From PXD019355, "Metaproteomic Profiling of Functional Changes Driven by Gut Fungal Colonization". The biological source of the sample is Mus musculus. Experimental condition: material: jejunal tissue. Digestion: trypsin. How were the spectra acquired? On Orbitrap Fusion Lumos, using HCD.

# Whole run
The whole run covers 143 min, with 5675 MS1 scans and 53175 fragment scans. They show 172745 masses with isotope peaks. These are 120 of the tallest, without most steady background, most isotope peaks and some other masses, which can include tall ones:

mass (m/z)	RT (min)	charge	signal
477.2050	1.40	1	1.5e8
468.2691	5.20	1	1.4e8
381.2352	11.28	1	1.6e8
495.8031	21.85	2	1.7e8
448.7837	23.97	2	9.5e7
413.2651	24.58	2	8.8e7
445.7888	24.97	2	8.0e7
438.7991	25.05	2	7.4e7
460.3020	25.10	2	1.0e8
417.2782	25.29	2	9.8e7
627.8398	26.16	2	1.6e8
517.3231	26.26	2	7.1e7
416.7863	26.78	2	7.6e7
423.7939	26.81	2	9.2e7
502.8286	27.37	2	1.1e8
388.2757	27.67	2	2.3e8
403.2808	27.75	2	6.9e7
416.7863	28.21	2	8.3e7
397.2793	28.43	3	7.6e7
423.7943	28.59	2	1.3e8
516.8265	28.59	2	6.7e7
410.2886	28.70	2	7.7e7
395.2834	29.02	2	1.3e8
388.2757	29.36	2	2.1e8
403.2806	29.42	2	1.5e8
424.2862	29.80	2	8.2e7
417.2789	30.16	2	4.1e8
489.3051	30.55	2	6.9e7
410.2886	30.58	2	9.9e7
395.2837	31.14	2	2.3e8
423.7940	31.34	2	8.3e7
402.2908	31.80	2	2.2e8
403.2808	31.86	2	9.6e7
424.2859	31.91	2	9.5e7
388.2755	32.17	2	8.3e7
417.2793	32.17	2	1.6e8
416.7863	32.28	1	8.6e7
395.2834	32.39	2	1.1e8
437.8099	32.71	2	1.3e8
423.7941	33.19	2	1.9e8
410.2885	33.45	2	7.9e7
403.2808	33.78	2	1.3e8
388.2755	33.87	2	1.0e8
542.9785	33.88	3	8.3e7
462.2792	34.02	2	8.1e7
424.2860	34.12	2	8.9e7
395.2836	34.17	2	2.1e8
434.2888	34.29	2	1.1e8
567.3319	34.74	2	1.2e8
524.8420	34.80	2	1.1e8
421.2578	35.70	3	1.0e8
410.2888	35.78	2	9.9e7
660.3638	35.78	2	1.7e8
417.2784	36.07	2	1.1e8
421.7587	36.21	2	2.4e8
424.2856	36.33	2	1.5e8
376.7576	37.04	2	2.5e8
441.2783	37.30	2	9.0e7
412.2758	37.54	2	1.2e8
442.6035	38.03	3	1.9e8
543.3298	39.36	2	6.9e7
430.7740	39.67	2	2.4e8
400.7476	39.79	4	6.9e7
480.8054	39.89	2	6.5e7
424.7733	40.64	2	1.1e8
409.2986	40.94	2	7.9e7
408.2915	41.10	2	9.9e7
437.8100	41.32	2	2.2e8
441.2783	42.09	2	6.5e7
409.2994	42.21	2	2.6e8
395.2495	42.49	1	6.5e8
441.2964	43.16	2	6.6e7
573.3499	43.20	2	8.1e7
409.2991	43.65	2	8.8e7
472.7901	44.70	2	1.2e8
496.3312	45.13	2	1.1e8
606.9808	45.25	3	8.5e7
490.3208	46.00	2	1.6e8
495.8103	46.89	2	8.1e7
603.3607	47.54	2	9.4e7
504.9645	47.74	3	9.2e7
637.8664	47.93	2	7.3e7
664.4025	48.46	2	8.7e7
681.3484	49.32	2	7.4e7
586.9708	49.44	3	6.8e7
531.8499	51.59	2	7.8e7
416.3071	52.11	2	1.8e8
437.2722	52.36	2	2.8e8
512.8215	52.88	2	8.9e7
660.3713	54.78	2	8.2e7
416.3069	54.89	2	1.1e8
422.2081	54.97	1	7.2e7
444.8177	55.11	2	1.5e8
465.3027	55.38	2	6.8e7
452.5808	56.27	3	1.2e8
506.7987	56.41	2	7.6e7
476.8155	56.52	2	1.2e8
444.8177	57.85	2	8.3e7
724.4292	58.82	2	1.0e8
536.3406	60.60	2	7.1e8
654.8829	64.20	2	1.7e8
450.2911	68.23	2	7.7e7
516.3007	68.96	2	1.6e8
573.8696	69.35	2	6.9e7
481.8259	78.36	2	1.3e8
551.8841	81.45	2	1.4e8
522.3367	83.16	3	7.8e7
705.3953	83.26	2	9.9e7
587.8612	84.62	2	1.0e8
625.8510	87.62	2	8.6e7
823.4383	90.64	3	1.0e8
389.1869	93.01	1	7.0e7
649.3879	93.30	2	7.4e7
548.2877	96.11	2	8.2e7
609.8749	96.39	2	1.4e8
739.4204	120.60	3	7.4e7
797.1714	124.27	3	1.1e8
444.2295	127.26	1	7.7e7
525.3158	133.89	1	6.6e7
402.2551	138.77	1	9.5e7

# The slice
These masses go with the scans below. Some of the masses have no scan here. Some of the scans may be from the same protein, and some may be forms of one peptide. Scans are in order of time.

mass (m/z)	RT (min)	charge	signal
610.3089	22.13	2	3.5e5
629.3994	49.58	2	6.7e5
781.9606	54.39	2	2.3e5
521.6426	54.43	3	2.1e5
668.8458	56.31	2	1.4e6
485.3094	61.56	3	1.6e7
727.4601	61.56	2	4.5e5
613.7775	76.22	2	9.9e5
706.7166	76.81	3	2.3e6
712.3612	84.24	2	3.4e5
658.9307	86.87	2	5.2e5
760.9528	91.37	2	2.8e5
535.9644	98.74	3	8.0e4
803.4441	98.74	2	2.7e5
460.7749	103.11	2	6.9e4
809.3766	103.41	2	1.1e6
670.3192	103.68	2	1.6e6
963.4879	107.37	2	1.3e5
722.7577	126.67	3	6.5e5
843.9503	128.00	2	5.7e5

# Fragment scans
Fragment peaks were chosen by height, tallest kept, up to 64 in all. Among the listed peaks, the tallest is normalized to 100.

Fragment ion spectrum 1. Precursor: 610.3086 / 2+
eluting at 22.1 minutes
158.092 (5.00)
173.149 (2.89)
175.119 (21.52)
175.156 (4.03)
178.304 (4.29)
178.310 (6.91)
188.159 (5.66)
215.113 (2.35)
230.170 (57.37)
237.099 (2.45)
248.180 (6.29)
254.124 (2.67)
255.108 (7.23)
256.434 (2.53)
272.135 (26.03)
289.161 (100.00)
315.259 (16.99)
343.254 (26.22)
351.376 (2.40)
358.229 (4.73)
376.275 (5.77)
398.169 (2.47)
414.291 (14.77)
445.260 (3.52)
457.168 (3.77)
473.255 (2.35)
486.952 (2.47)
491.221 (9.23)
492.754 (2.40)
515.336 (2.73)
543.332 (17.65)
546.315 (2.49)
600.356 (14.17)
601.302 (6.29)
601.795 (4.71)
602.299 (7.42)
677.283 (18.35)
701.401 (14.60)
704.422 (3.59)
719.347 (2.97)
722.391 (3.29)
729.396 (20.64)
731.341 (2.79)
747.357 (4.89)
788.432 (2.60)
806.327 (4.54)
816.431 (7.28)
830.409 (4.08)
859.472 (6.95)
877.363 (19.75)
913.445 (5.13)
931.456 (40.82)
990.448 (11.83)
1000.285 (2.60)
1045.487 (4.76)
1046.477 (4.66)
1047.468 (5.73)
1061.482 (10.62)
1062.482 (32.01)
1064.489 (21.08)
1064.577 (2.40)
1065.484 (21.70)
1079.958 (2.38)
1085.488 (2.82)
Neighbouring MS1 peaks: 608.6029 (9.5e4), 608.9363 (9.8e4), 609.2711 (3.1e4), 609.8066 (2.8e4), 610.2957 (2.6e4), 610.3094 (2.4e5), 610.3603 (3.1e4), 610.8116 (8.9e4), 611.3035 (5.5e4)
Peak assignments:
175.119	y1 +R
289.161	y2 +N
491.221	y4 +SD
677.283	y6 +GE
806.327	y7 +E
877.363	y8 +A
343.254	b1 +(tmt)-L
414.291	b2 +A
543.332	b3 +E
600.356	b4 +G
729.396	b5 +E
816.431	b6 +S
931.456	b7 +D
158.092	y1-NH3
272.135	y2-NH3
913.445	b7-H2O
315.259	a1
515.336	a3
701.401	a5
788.432	a6
601.302	precursor-H2O^2
601.795	precursor-NH3^2
230.170	cleaved tag
Candidates, best first:
#1 (tmt)-LAEGESDNR | near certain

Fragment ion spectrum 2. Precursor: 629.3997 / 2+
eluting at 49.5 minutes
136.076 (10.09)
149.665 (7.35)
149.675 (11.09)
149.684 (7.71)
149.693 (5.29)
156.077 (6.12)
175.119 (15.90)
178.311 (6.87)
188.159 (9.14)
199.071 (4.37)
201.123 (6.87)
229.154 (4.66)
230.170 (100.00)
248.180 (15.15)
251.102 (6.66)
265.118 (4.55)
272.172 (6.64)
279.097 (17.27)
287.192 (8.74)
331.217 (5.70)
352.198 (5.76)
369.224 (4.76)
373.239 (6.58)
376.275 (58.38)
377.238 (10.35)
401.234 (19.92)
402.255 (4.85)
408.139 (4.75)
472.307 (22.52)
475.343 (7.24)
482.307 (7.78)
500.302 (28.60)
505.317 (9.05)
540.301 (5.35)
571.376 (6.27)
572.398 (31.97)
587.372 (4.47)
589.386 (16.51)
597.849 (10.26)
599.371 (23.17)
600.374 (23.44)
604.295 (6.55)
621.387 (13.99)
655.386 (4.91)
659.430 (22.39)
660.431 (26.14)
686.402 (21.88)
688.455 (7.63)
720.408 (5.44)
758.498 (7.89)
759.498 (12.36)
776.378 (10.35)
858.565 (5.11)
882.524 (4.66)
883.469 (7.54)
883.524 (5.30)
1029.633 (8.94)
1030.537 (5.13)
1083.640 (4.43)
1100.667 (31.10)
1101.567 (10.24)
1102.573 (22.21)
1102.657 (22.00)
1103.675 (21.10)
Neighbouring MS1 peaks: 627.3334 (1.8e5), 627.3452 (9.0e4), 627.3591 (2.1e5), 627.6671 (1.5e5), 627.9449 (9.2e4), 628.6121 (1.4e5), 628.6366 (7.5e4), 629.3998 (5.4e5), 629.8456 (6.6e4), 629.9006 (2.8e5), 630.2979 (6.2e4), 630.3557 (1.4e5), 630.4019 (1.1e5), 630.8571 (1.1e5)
Peak assignments:
376.275	y1 +K(tmt)
475.343	y2 +V
572.398	y3 +P
659.430	y4 +S
758.498	y5 +V
287.192	b1 +(tmt)-G
401.234	b2 +N
500.302	b3 +V
599.371	b4 +V
686.402	b5 +S
882.524	b7 +PV
373.239	a2
472.307	a3
571.376	a4
230.170	cleaved tag
Candidates, best first:
#1 (tmt)-GNVVSPVK(tmt) | near certain

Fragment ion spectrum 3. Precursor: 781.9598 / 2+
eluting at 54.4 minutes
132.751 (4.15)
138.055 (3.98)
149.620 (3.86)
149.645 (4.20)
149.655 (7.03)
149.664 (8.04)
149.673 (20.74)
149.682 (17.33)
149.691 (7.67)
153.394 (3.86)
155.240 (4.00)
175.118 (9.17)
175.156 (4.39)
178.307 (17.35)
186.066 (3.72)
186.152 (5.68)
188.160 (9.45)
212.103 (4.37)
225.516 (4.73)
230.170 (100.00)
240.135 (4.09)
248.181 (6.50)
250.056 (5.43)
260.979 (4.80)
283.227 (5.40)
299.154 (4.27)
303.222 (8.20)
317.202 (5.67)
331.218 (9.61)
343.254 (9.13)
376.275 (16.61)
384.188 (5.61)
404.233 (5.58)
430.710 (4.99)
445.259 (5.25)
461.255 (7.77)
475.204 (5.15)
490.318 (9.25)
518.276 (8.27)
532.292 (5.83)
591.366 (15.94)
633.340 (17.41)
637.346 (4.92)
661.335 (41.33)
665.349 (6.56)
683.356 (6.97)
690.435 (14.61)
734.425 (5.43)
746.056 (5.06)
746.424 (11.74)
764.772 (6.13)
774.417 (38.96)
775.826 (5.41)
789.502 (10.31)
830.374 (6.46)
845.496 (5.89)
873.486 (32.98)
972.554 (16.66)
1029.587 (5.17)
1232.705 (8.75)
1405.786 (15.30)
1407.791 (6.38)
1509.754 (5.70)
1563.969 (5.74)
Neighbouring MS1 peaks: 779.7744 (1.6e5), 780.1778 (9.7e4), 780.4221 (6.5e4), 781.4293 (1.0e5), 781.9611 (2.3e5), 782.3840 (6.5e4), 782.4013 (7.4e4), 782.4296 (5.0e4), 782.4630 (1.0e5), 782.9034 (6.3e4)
Peak assignments:
376.275	y1 +K(tmt)
490.318	y2 +N
591.366	y3 +T
690.435	y4 +V
789.502	y5 +V
1232.705	y10
331.218	b1 +(tmt)-T
445.259	b3 +GG
532.292	b4 +S
661.335	b5 +E
774.417	b6 +I
873.486	b7 +V
972.554	b8 +V
303.222	a1
633.340	a5
746.424	a6
845.496	a7
230.170	cleaved tag
Candidates, best first:
#1 (tmt)-TGGSEIVVTNK(tmt) | near certain

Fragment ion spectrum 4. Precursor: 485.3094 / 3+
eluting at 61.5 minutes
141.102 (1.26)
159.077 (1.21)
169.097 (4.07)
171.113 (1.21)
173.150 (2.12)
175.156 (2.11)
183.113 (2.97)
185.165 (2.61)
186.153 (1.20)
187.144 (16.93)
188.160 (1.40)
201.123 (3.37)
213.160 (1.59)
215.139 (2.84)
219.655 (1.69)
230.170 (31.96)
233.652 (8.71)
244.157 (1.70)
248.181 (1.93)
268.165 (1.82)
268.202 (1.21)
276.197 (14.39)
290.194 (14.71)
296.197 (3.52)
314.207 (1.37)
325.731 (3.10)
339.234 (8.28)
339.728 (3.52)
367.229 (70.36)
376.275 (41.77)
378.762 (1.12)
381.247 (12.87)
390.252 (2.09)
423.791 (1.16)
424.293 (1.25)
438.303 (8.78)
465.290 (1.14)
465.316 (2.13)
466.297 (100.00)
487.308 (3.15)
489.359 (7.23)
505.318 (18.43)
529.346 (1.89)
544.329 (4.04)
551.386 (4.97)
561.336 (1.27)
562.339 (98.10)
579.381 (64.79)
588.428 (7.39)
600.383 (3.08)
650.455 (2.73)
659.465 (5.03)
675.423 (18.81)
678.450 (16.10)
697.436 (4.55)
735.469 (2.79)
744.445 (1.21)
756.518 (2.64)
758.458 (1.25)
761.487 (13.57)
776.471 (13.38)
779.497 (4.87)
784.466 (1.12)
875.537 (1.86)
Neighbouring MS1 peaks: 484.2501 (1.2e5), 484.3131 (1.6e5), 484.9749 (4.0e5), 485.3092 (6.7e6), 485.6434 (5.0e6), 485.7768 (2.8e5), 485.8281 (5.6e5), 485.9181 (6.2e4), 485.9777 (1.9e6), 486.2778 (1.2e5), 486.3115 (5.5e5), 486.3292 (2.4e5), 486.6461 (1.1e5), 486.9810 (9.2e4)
Peak assignments:
376.275	y1 +K(tmt)
505.318	y2 +E
562.339	y3 +G
675.423	y4 +L
776.471	y5 +T
875.537	y6 +V
367.229	b1 +(tmt)-H
466.297	b2 +V
233.652	b2^2
579.381	b3 +L
290.194	b3^2
678.450	b4 +V
339.728	b4^2
779.497	b5 +T
390.252	b5^2
487.308	y2-H2O
244.157	y2-H2O^2
544.329	y3-H2O
758.458	y5-H2O
761.487	b5-H2O
381.247	b5-H2O^2
339.234	a1
438.303	a2
551.386	a3
650.455	a4
171.113	LG internal
183.113	VT-H2O internal
185.165	VL-CO internal
187.144	TL-CO internal
201.123	VT internal
213.160	VL internal
215.139	TL internal
296.197	LVT-H2O internal
314.207	LVT internal
230.170	cleaved tag
Candidates, best first:
#1 (tmt)-HVLVTLGEK(tmt) | near certain

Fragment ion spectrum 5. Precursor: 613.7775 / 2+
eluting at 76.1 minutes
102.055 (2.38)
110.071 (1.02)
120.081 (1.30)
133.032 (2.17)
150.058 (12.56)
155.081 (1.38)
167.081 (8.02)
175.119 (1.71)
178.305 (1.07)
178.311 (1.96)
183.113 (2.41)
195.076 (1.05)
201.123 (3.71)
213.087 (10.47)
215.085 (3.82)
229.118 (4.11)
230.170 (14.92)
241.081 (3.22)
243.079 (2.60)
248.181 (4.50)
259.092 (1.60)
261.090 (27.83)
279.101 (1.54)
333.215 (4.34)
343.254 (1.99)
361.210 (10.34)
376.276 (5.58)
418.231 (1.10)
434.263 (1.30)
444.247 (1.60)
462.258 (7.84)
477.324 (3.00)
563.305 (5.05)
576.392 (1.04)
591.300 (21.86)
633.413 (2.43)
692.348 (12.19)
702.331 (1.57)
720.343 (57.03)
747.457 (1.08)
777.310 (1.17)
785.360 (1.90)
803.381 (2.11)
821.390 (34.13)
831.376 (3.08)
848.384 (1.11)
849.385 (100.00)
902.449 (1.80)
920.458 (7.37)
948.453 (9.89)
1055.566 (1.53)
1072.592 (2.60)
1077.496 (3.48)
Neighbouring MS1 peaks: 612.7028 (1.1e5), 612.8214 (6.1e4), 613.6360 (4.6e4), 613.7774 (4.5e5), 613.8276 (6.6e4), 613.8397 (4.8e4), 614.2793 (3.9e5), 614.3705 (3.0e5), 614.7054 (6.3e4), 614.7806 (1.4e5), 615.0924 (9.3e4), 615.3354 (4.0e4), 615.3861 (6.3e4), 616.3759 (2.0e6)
Peak assignments:
150.058	y1 +M
279.101	y2 +E
361.210	b1 +(tmt)-M
462.258	b2 +T
591.300	b3 +E
720.343	b4 +E
849.385	b5 +E
948.453	b6 +V
1077.496	b7 +E
261.090	y2-H2O
444.247	b2-H2O
702.331	b4-H2O
831.376	b5-H2O
333.215	a1
434.263	a2
563.305	a3
692.348	a4
821.390	a5
920.458	a6
201.123	EV-CO internal
229.118	EV internal
241.081	EE-H2O internal
259.092	EE internal
102.055	Imm-E
230.170	cleaved tag
Candidates, best first:
#1 (tmt)-MTEEEVEM | near certain

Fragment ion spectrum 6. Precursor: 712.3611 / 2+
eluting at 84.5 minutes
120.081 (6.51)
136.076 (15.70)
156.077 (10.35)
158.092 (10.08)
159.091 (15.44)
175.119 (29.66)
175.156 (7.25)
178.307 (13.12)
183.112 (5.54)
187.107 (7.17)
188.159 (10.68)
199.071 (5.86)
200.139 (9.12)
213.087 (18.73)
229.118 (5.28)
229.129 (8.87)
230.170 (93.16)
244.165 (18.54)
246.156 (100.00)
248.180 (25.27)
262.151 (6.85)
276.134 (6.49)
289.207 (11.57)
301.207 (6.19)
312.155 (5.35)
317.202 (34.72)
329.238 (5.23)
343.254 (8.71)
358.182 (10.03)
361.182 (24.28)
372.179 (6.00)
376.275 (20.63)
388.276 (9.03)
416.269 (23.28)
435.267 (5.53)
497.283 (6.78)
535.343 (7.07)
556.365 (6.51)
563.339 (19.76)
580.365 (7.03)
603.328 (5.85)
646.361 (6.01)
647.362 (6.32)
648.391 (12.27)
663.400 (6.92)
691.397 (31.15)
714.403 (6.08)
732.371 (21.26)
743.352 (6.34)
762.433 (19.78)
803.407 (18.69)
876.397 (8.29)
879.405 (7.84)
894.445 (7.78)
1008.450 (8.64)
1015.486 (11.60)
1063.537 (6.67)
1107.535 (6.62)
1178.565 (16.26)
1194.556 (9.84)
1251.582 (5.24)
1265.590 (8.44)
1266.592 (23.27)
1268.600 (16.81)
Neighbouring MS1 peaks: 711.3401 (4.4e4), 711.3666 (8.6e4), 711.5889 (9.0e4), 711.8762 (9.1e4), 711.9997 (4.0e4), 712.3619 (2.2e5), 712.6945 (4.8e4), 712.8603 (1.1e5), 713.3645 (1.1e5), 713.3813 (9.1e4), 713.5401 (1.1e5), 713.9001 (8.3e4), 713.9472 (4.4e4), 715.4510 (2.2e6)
Peak assignments:
175.119	y1 +R
246.156	y2 +A
361.182	y3 +D
1008.450	y8
317.202	b1 +(tmt)-S
416.269	b2 +V
563.339	b3 +F
691.397	b4 +Q
762.433	b5 +A
1063.537	b7 +WD
1178.565	b8 +D
158.092	y1-NH3
229.129	y2-NH3
289.207	a1
388.276	a2
535.343	a3
663.400	a4
276.134	FQ internal
120.081	Imm-F
159.091	Imm-W
230.170	cleaved tag
Candidates, best first:
#1 (tmt)-SVFQAWDDAR | near certain

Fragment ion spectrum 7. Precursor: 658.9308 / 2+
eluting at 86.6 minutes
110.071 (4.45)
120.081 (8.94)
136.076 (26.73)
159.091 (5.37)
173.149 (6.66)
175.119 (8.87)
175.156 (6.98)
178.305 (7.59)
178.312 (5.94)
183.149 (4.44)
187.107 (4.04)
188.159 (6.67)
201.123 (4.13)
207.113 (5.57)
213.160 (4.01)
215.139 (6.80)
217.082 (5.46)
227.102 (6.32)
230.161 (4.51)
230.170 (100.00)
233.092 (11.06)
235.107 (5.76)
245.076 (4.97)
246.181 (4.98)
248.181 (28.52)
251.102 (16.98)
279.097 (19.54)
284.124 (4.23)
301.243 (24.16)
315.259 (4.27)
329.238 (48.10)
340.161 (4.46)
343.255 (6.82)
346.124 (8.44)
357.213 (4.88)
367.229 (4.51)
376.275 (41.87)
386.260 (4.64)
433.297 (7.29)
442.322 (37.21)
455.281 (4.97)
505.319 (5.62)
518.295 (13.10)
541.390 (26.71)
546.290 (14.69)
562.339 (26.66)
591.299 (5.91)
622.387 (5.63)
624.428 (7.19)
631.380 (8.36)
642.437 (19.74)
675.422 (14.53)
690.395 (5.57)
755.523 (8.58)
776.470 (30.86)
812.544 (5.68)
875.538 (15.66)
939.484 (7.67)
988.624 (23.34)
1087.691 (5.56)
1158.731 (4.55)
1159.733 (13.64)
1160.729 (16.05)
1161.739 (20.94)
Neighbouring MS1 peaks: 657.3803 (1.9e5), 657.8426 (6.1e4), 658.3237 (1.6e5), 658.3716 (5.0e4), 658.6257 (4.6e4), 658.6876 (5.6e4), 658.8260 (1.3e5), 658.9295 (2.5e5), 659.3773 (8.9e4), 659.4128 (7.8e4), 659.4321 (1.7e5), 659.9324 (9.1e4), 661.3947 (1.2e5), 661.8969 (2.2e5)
Against scan 4, this peptide measures about 137.06 Da lighter. The peaks in common include scan 4's y1, y2, y3, y4, y5 and y6. Moved by the same mass: that scan's b2 to 329.238 (b1 here), b3 to 442.322 (b2 here), b4 to 541.390 (b3 here), b5 to 642.437 (b4 here).
Peak assignments:
376.275	y1 +K(tmt)
505.319	y2 +E
562.339	y3 +G
675.422	y4 +L
776.470	y5 +T
875.538	y6 +V
988.624	y7 +L
329.238	b1 +(tmt)-V
442.322	b2 +L
541.390	b3 +V
642.437	b4 +T
755.523	b5 +L
812.544	b6 +G
624.428	b4-H2O
301.243	a1
201.123	VT internal
213.160	LV internal
215.139	TL internal
230.170	cleaved tag
Candidates, best first:
#1 (tmt)-VLVTLGEK(tmt) | near certain

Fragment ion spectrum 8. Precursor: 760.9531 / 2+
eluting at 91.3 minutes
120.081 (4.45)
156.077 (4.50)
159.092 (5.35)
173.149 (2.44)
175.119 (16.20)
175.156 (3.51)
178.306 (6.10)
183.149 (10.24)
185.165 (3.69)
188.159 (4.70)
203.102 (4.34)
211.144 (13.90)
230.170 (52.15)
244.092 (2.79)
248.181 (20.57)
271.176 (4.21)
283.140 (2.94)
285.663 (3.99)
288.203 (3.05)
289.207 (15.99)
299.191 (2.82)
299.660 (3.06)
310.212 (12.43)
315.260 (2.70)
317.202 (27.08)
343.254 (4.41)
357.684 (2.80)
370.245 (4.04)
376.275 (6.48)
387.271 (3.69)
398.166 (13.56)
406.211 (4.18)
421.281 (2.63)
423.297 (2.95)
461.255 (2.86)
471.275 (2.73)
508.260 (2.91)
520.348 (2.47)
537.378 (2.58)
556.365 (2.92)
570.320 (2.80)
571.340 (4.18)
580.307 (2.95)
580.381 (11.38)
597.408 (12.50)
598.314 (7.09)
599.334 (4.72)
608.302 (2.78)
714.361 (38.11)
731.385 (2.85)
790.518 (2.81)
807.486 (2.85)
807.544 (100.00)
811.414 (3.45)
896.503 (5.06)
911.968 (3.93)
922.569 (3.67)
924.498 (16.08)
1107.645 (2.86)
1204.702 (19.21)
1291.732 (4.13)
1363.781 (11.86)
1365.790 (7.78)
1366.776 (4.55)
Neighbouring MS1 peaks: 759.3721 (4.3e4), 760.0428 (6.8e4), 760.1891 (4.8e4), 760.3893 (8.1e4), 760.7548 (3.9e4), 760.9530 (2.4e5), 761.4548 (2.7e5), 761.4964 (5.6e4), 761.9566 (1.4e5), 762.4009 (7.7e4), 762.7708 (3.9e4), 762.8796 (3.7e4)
Peak assignments:
175.119	y1 +R
288.203	y2 +L
387.271	y3 +V
597.408	y5 +PI
807.544	y7 +PI
922.569	y8 +D
1107.645	y10 +GQ
1204.702	y11 +P
317.202	b1 +(tmt)-S
471.275	b3 +PG
599.334	b4 +Q
714.361	b5 +D
811.414	b6 +P
924.498	b7 +I
271.176	y2-NH3
370.245	y3-NH3
580.381	y5-NH3
790.518	y7-NH3
289.207	a1
571.340	a4
896.503	a7
183.149	PI-CO internal
211.144	PI internal
244.092	QD internal
283.140	PGQ internal
310.212	PIV internal
398.166	PGQD internal
421.281	PIPI internal
423.297	IPIV internal
520.348	PIPIV internal
608.302	PGQDPI internal
230.170	cleaved tag
Candidates, best first:
#1 (tmt)-SPGQDPIPIVLR | near certain

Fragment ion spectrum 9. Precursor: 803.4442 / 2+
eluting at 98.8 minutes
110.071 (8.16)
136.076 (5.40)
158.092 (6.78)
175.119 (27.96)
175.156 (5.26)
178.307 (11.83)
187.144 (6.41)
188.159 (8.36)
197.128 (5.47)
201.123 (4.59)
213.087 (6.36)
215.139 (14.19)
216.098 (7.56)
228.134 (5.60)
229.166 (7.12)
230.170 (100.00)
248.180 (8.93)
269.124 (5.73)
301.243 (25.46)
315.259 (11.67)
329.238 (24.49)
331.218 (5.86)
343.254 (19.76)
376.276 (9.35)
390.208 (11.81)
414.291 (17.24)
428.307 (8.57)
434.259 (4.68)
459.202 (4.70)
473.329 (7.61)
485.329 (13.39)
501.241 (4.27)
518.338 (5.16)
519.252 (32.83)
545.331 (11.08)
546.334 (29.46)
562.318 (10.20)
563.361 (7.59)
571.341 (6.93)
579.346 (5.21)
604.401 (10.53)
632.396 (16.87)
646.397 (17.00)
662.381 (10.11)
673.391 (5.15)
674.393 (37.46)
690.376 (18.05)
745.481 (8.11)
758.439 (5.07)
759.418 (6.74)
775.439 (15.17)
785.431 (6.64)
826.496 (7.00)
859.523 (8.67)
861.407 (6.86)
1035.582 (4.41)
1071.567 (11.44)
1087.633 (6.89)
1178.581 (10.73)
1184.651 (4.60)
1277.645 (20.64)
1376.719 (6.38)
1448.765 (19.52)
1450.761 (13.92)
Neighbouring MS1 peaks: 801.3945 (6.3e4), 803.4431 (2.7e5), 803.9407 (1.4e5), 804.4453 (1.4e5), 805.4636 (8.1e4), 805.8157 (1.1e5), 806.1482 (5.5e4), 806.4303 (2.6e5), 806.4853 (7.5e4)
Peak assignments:
175.119	y1 +R
390.208	y3 +SQ
519.252	y4 +E
861.407	y7 +NID
1178.581	y10 +GFL
1277.645	y11 +V
329.238	b1 +(tmt)-V
428.307	b2 +V
485.329	b3 +G
632.396	b4 +F
745.481	b5 +L
859.523	b6 +N
1087.633	b8 +ID
158.092	y1-NH3
501.241	y4-H2O
301.243	a1
604.401	a4
230.170	cleaved tag
Candidates, best first:
#1 (tmt)-VVGFLNIDESQR | near certain

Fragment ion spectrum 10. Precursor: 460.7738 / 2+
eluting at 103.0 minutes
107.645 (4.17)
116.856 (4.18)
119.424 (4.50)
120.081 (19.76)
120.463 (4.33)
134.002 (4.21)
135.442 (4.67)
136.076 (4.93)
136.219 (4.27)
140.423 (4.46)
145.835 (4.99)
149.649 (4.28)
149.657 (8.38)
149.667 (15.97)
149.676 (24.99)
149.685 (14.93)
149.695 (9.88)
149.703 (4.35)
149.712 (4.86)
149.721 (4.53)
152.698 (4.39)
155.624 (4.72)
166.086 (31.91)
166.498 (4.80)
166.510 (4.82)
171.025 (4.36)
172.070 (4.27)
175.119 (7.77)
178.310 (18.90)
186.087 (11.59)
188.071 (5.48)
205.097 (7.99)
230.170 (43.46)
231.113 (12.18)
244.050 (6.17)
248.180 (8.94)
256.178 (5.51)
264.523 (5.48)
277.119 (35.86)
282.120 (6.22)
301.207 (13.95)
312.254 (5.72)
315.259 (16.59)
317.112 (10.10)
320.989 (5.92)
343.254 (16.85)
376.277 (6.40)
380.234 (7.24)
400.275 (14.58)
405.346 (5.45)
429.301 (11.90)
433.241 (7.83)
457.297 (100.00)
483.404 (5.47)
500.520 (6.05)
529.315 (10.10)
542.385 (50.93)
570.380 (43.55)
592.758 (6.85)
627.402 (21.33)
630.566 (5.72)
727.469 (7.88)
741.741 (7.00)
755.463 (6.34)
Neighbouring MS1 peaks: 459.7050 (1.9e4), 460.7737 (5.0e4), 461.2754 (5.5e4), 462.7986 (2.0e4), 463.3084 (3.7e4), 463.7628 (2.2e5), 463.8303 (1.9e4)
Peak assignments:
166.086	y1 +F
343.254	b1 +(tmt)-L
400.275	b2 +G
457.297	b3 +G
570.380	b4 +I
627.402	b5 +G
755.463	b6 +Q
277.119	y2-NH3
315.259	a1
429.301	a3
542.385	a4
727.469	a6
186.087	GQ internal
120.081	Imm-F
230.170	cleaved tag
Candidates, best first:
#1 (tmt)-LGGIGQF | near certain

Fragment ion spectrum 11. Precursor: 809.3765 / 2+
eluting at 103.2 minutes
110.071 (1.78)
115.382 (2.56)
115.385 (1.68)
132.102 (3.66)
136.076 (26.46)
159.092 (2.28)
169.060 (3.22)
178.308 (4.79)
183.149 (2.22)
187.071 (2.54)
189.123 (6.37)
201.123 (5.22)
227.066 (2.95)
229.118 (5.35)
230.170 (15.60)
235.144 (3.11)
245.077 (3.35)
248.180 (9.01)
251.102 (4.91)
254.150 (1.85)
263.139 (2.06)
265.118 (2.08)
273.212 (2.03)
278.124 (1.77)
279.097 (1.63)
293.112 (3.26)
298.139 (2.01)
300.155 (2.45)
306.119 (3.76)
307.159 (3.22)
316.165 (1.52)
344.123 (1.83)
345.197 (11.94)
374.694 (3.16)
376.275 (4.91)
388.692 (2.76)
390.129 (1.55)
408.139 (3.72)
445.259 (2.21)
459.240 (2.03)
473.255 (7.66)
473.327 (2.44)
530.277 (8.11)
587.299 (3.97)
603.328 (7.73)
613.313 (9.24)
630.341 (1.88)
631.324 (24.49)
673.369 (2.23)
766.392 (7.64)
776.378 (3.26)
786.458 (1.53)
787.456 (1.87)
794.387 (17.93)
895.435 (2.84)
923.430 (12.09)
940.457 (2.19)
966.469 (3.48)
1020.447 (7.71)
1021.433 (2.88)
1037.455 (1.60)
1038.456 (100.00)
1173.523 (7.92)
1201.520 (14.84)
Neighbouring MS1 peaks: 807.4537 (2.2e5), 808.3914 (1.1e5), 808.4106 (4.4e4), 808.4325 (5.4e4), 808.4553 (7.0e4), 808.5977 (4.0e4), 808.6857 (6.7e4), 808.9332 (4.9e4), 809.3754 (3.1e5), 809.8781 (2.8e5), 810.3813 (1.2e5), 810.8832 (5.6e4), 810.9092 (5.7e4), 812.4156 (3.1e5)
Peak assignments:
132.102	y1 +L
189.123	y2 +G
345.197	b1 +(tmt)-D
473.255	b2 +Q
530.277	b3 +G
631.324	b4 +T
794.387	b5 +Y
923.430	b6 +E
1038.456	b7 +D
1201.520	b8 +Y
300.155	y3-H2O
613.313	b4-H2O
776.378	b5-H2O
1020.447	b7-H2O
1021.433	b7-NH3
445.259	a2
603.328	a4
766.392	a5
895.435	a6
1173.523	a8
169.060	EG-H2O internal
187.071	EG internal
201.123	VE-CO internal
227.066	ED-H2O internal
229.118	VE internal
235.144	YV-CO internal
245.077	ED internal
251.102	DY-CO internal
263.139	YV internal
265.118	TY internal
279.097	DY internal
293.112	YE internal
390.129	YED-H2O internal
408.139	YED internal
136.076	Imm-Y
230.170	cleaved tag
Candidates, best first:
#1 (tmt)-DQGTYEDYVEGL | near certain

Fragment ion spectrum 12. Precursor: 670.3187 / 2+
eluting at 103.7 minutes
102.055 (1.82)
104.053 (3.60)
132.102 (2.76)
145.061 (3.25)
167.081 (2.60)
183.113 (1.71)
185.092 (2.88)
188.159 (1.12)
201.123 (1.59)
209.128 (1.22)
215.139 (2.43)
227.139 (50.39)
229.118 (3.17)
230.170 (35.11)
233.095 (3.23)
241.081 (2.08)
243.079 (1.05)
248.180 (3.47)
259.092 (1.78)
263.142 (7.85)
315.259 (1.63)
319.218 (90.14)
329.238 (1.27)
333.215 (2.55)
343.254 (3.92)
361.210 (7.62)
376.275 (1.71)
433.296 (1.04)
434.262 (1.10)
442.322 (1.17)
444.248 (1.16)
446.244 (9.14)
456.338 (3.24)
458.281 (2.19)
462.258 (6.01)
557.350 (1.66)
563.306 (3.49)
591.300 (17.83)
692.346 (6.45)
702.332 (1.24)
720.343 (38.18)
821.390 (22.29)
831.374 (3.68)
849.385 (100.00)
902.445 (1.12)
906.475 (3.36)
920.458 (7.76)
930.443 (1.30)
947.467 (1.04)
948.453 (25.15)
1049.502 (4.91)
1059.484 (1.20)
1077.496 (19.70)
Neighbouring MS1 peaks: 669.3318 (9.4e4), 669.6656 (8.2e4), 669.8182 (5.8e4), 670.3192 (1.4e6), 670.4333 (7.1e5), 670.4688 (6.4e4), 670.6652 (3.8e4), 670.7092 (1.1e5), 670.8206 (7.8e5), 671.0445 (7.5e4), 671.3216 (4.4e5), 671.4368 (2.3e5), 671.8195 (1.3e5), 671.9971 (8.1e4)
Against scan 5, the neutral mass is about 113.08 Da heavier. The peaks in common include scan 5's b1, b2, b3, b4, b5, b6 and b7. Shifted by that mass: that scan's y1 to 263.142 (y2 here).
Peak assignments:
132.102	y1 +L
263.142	y2 +M
361.210	b1 +(tmt)-M
462.258	b2 +T
591.300	b3 +E
720.343	b4 +E
849.385	b5 +E
948.453	b6 +V
1077.496	b7 +E
444.248	b2-H2O
702.332	b4-H2O
831.374	b5-H2O
930.443	b6-H2O
1059.484	b7-H2O
333.215	a1
434.262	a2
563.306	a3
692.346	a4
821.390	a5
920.458	a6
1049.502	a7
201.123	EV-CO internal
229.118	EV internal
241.081	EE-H2O internal
259.092	EE internal
102.055	Imm-E
104.053	Imm-M
230.170	cleaved tag
Candidates, best first:
#1 (tmt)-MTEEEVEML | near certain

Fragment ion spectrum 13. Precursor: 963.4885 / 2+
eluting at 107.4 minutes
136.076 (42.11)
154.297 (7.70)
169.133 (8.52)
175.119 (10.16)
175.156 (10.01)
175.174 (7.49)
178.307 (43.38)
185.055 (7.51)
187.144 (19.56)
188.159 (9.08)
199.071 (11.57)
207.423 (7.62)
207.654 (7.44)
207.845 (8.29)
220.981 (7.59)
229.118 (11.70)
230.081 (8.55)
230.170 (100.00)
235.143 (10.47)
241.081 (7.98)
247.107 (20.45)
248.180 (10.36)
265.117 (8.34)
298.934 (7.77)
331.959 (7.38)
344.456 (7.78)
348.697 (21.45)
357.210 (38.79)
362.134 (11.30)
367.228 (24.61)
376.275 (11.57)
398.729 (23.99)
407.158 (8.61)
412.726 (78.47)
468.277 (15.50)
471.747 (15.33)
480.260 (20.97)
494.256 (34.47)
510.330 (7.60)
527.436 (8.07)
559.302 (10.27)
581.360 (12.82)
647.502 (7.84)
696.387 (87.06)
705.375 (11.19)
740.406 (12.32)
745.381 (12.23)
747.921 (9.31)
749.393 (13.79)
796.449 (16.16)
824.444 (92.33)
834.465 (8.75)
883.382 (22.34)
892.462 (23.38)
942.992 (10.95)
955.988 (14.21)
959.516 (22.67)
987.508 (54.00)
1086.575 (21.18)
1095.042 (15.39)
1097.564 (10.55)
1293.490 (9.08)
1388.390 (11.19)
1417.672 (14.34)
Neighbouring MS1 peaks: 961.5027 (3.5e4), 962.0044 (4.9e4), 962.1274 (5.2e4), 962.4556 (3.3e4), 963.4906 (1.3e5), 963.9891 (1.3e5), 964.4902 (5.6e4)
Peak assignments:
367.228	b1 +(tmt)-H
468.277	b2 +T
581.360	b3 +L
696.387	b4 +D
824.444	b5 +Q
987.508	b6 +Y
1086.575	b7 +V
1417.672	b10 +ESD
796.449	a5
959.516	a6
407.158	DQY internal
136.076	Imm-Y
230.170	cleaved tag
Candidates, best first:
#1 (tmt)-HTLDQYVESDYTLL | near certain

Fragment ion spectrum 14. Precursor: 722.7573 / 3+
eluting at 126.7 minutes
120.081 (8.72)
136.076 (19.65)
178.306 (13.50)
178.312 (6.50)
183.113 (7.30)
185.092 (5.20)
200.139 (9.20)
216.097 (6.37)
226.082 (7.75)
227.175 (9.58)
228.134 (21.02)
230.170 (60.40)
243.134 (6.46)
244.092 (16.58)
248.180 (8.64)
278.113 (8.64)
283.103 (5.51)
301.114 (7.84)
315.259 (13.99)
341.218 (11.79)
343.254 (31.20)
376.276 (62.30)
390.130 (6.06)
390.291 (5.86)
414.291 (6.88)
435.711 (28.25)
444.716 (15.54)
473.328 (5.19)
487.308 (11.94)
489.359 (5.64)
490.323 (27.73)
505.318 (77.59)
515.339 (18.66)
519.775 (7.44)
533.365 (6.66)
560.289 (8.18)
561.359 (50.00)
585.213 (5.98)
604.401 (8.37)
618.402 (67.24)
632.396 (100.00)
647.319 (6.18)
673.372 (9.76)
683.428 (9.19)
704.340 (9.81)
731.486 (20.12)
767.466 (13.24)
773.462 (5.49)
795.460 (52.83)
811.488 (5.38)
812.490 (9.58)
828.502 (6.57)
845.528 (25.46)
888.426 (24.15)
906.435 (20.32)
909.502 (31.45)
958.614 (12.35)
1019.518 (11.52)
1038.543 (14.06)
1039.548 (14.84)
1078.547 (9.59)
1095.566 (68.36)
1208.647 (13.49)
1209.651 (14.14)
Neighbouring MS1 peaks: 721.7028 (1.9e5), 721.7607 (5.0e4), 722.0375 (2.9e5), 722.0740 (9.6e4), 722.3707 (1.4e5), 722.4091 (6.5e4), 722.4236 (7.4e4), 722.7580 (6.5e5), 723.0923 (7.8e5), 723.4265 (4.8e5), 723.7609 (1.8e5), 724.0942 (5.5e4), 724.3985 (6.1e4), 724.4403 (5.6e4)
Peak assignments:
376.276	y1 +K(tmt)
505.318	y2 +E
618.402	y3 +L
731.486	y4 +L
845.528	y5 +N
958.614	y6 +I
343.254	b1 +(tmt)-L
490.323	b2 +F
561.359	b3 +A
632.396	b4 +A
795.460	b5 +Y
909.502	b6 +N
1038.543	b7 +E
1095.566	b8 +G
1208.647	b9 +I
487.308	y2-H2O
828.502	y5-NH3
1078.547	b8-NH3
315.259	a1
533.365	a3
604.401	a4
767.466	a5
200.139	IN-CO internal
216.097	NE-CO internal
226.082	NE-H2O internal
227.175	II internal
228.134	IN internal
243.134	LE internal
244.092	NE internal
278.113	YN internal
283.103	NEG-H2O internal
301.114	NEG internal
341.218	IIN internal
120.081	Imm-F
136.076	Imm-Y
230.170	cleaved tag
1039.548	b7 iso1
1209.651	b9 iso1
Candidates, best first:
#1 (tmt)-LFAAYNEGIINLLEK(tmt) | near certain

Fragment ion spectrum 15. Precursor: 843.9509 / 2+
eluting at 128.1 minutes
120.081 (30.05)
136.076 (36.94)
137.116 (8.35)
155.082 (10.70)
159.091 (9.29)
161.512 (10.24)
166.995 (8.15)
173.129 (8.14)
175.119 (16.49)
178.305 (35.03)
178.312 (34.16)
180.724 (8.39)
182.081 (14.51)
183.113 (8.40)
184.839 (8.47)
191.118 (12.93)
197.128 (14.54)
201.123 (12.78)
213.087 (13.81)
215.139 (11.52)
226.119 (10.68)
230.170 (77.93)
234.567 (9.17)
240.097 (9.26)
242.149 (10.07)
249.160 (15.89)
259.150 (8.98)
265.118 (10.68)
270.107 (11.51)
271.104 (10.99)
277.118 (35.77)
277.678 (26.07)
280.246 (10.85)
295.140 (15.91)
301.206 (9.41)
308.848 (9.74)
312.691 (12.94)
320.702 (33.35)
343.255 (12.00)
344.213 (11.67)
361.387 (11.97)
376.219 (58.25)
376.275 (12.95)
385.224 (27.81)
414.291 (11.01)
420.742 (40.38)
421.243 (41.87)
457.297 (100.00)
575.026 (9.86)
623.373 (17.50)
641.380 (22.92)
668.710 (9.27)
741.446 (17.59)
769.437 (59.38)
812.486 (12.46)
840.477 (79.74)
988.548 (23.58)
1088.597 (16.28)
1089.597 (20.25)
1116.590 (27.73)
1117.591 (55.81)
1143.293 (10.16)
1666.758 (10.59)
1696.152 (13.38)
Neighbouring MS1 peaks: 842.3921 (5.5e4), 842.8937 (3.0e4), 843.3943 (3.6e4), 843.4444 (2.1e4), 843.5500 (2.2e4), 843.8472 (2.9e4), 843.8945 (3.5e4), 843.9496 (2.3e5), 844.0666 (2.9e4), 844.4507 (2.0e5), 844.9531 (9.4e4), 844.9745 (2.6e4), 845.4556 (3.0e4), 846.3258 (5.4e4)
Peak assignments:
182.081	y1 +Y
344.213	b2 +(tmt)-GG
457.297	b3 +L
641.380	b5 +PS
769.437	b6 +Q
840.477	b7 +A
1116.590	b9 +FE
623.373	b5-H2O
741.446	a6
812.486	a7
1088.597	a9
120.081	Imm-F
136.076	Imm-Y
230.170	cleaved tag
1089.597	a9 iso1
Candidates, best first:
#1 (tmt)-GGLPSQAFEYILY | near certain

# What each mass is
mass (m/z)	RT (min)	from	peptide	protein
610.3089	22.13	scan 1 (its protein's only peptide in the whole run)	(tmt)-LAEGESDNR	Mta2 (rests on one peptide)
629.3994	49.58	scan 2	(tmt)-GNVVSPVK(tmt)	Ctsh
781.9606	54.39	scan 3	(tmt)-TGGSEIVVTNK(tmt)	Nedd4
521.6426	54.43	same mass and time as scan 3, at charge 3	(tmt)-TGGSEIVVTNK(tmt)	Nedd4
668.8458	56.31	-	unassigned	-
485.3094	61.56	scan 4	(tmt)-HVLVTLGEK(tmt)	Myl6
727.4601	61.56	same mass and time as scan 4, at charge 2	(tmt)-HVLVTLGEK(tmt)	Myl6
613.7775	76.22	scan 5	(tmt)-MTEEEVEM	Myl6
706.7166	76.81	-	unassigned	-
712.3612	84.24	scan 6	(tmt)-SVFQAWDDAR	Dhx9
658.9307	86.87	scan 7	(tmt)-VLVTLGEK(tmt)	Myl6
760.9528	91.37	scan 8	(tmt)-SPGQDPIPIVLR	Arhgap1
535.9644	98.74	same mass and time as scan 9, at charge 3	(tmt)-VVGFLNIDESQR	Arhgap1
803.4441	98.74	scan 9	(tmt)-VVGFLNIDESQR	Arhgap1
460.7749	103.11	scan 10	(tmt)-LGGIGQF	Dhx9
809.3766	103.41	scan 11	(tmt)-DQGTYEDYVEGL	Myl6
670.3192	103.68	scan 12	(tmt)-MTEEEVEML	Myl6
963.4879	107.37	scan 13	(tmt)-HTLDQYVESDYTLL	Arhgap1
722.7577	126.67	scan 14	(tmt)-LFAAYNEGIINLLEK(tmt)	Picalm
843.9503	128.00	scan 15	(tmt)-GGLPSQAFEYILY	Ctsh

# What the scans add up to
- Scans 2 and 15: 2 peptides of Pro-cathepsin H (Ctsh, P49935). These scans cover residues 124-131 and 181-193 of its 333 residues.
- Scans 4, 5, 7, 11 and 12: 5 peptides of Myosin light polypeptide 6 (Myl6, Q60605). These scans cover residues 82-93 and 111-128 of its 151 residues.
- Scans 6 and 10: 2 peptides of ATP-dependent RNA helicase A (Dhx9, O70133). These scans cover residues 812-818 and 922-931 of its 1380 residues.
- Scans 8, 9 and 13: 3 peptides of Rho GTPase-activating protein 1 (Arhgap1, Q5FWK3). These scans cover residues 110-123, 253-264 and 338-349 of its 439 residues.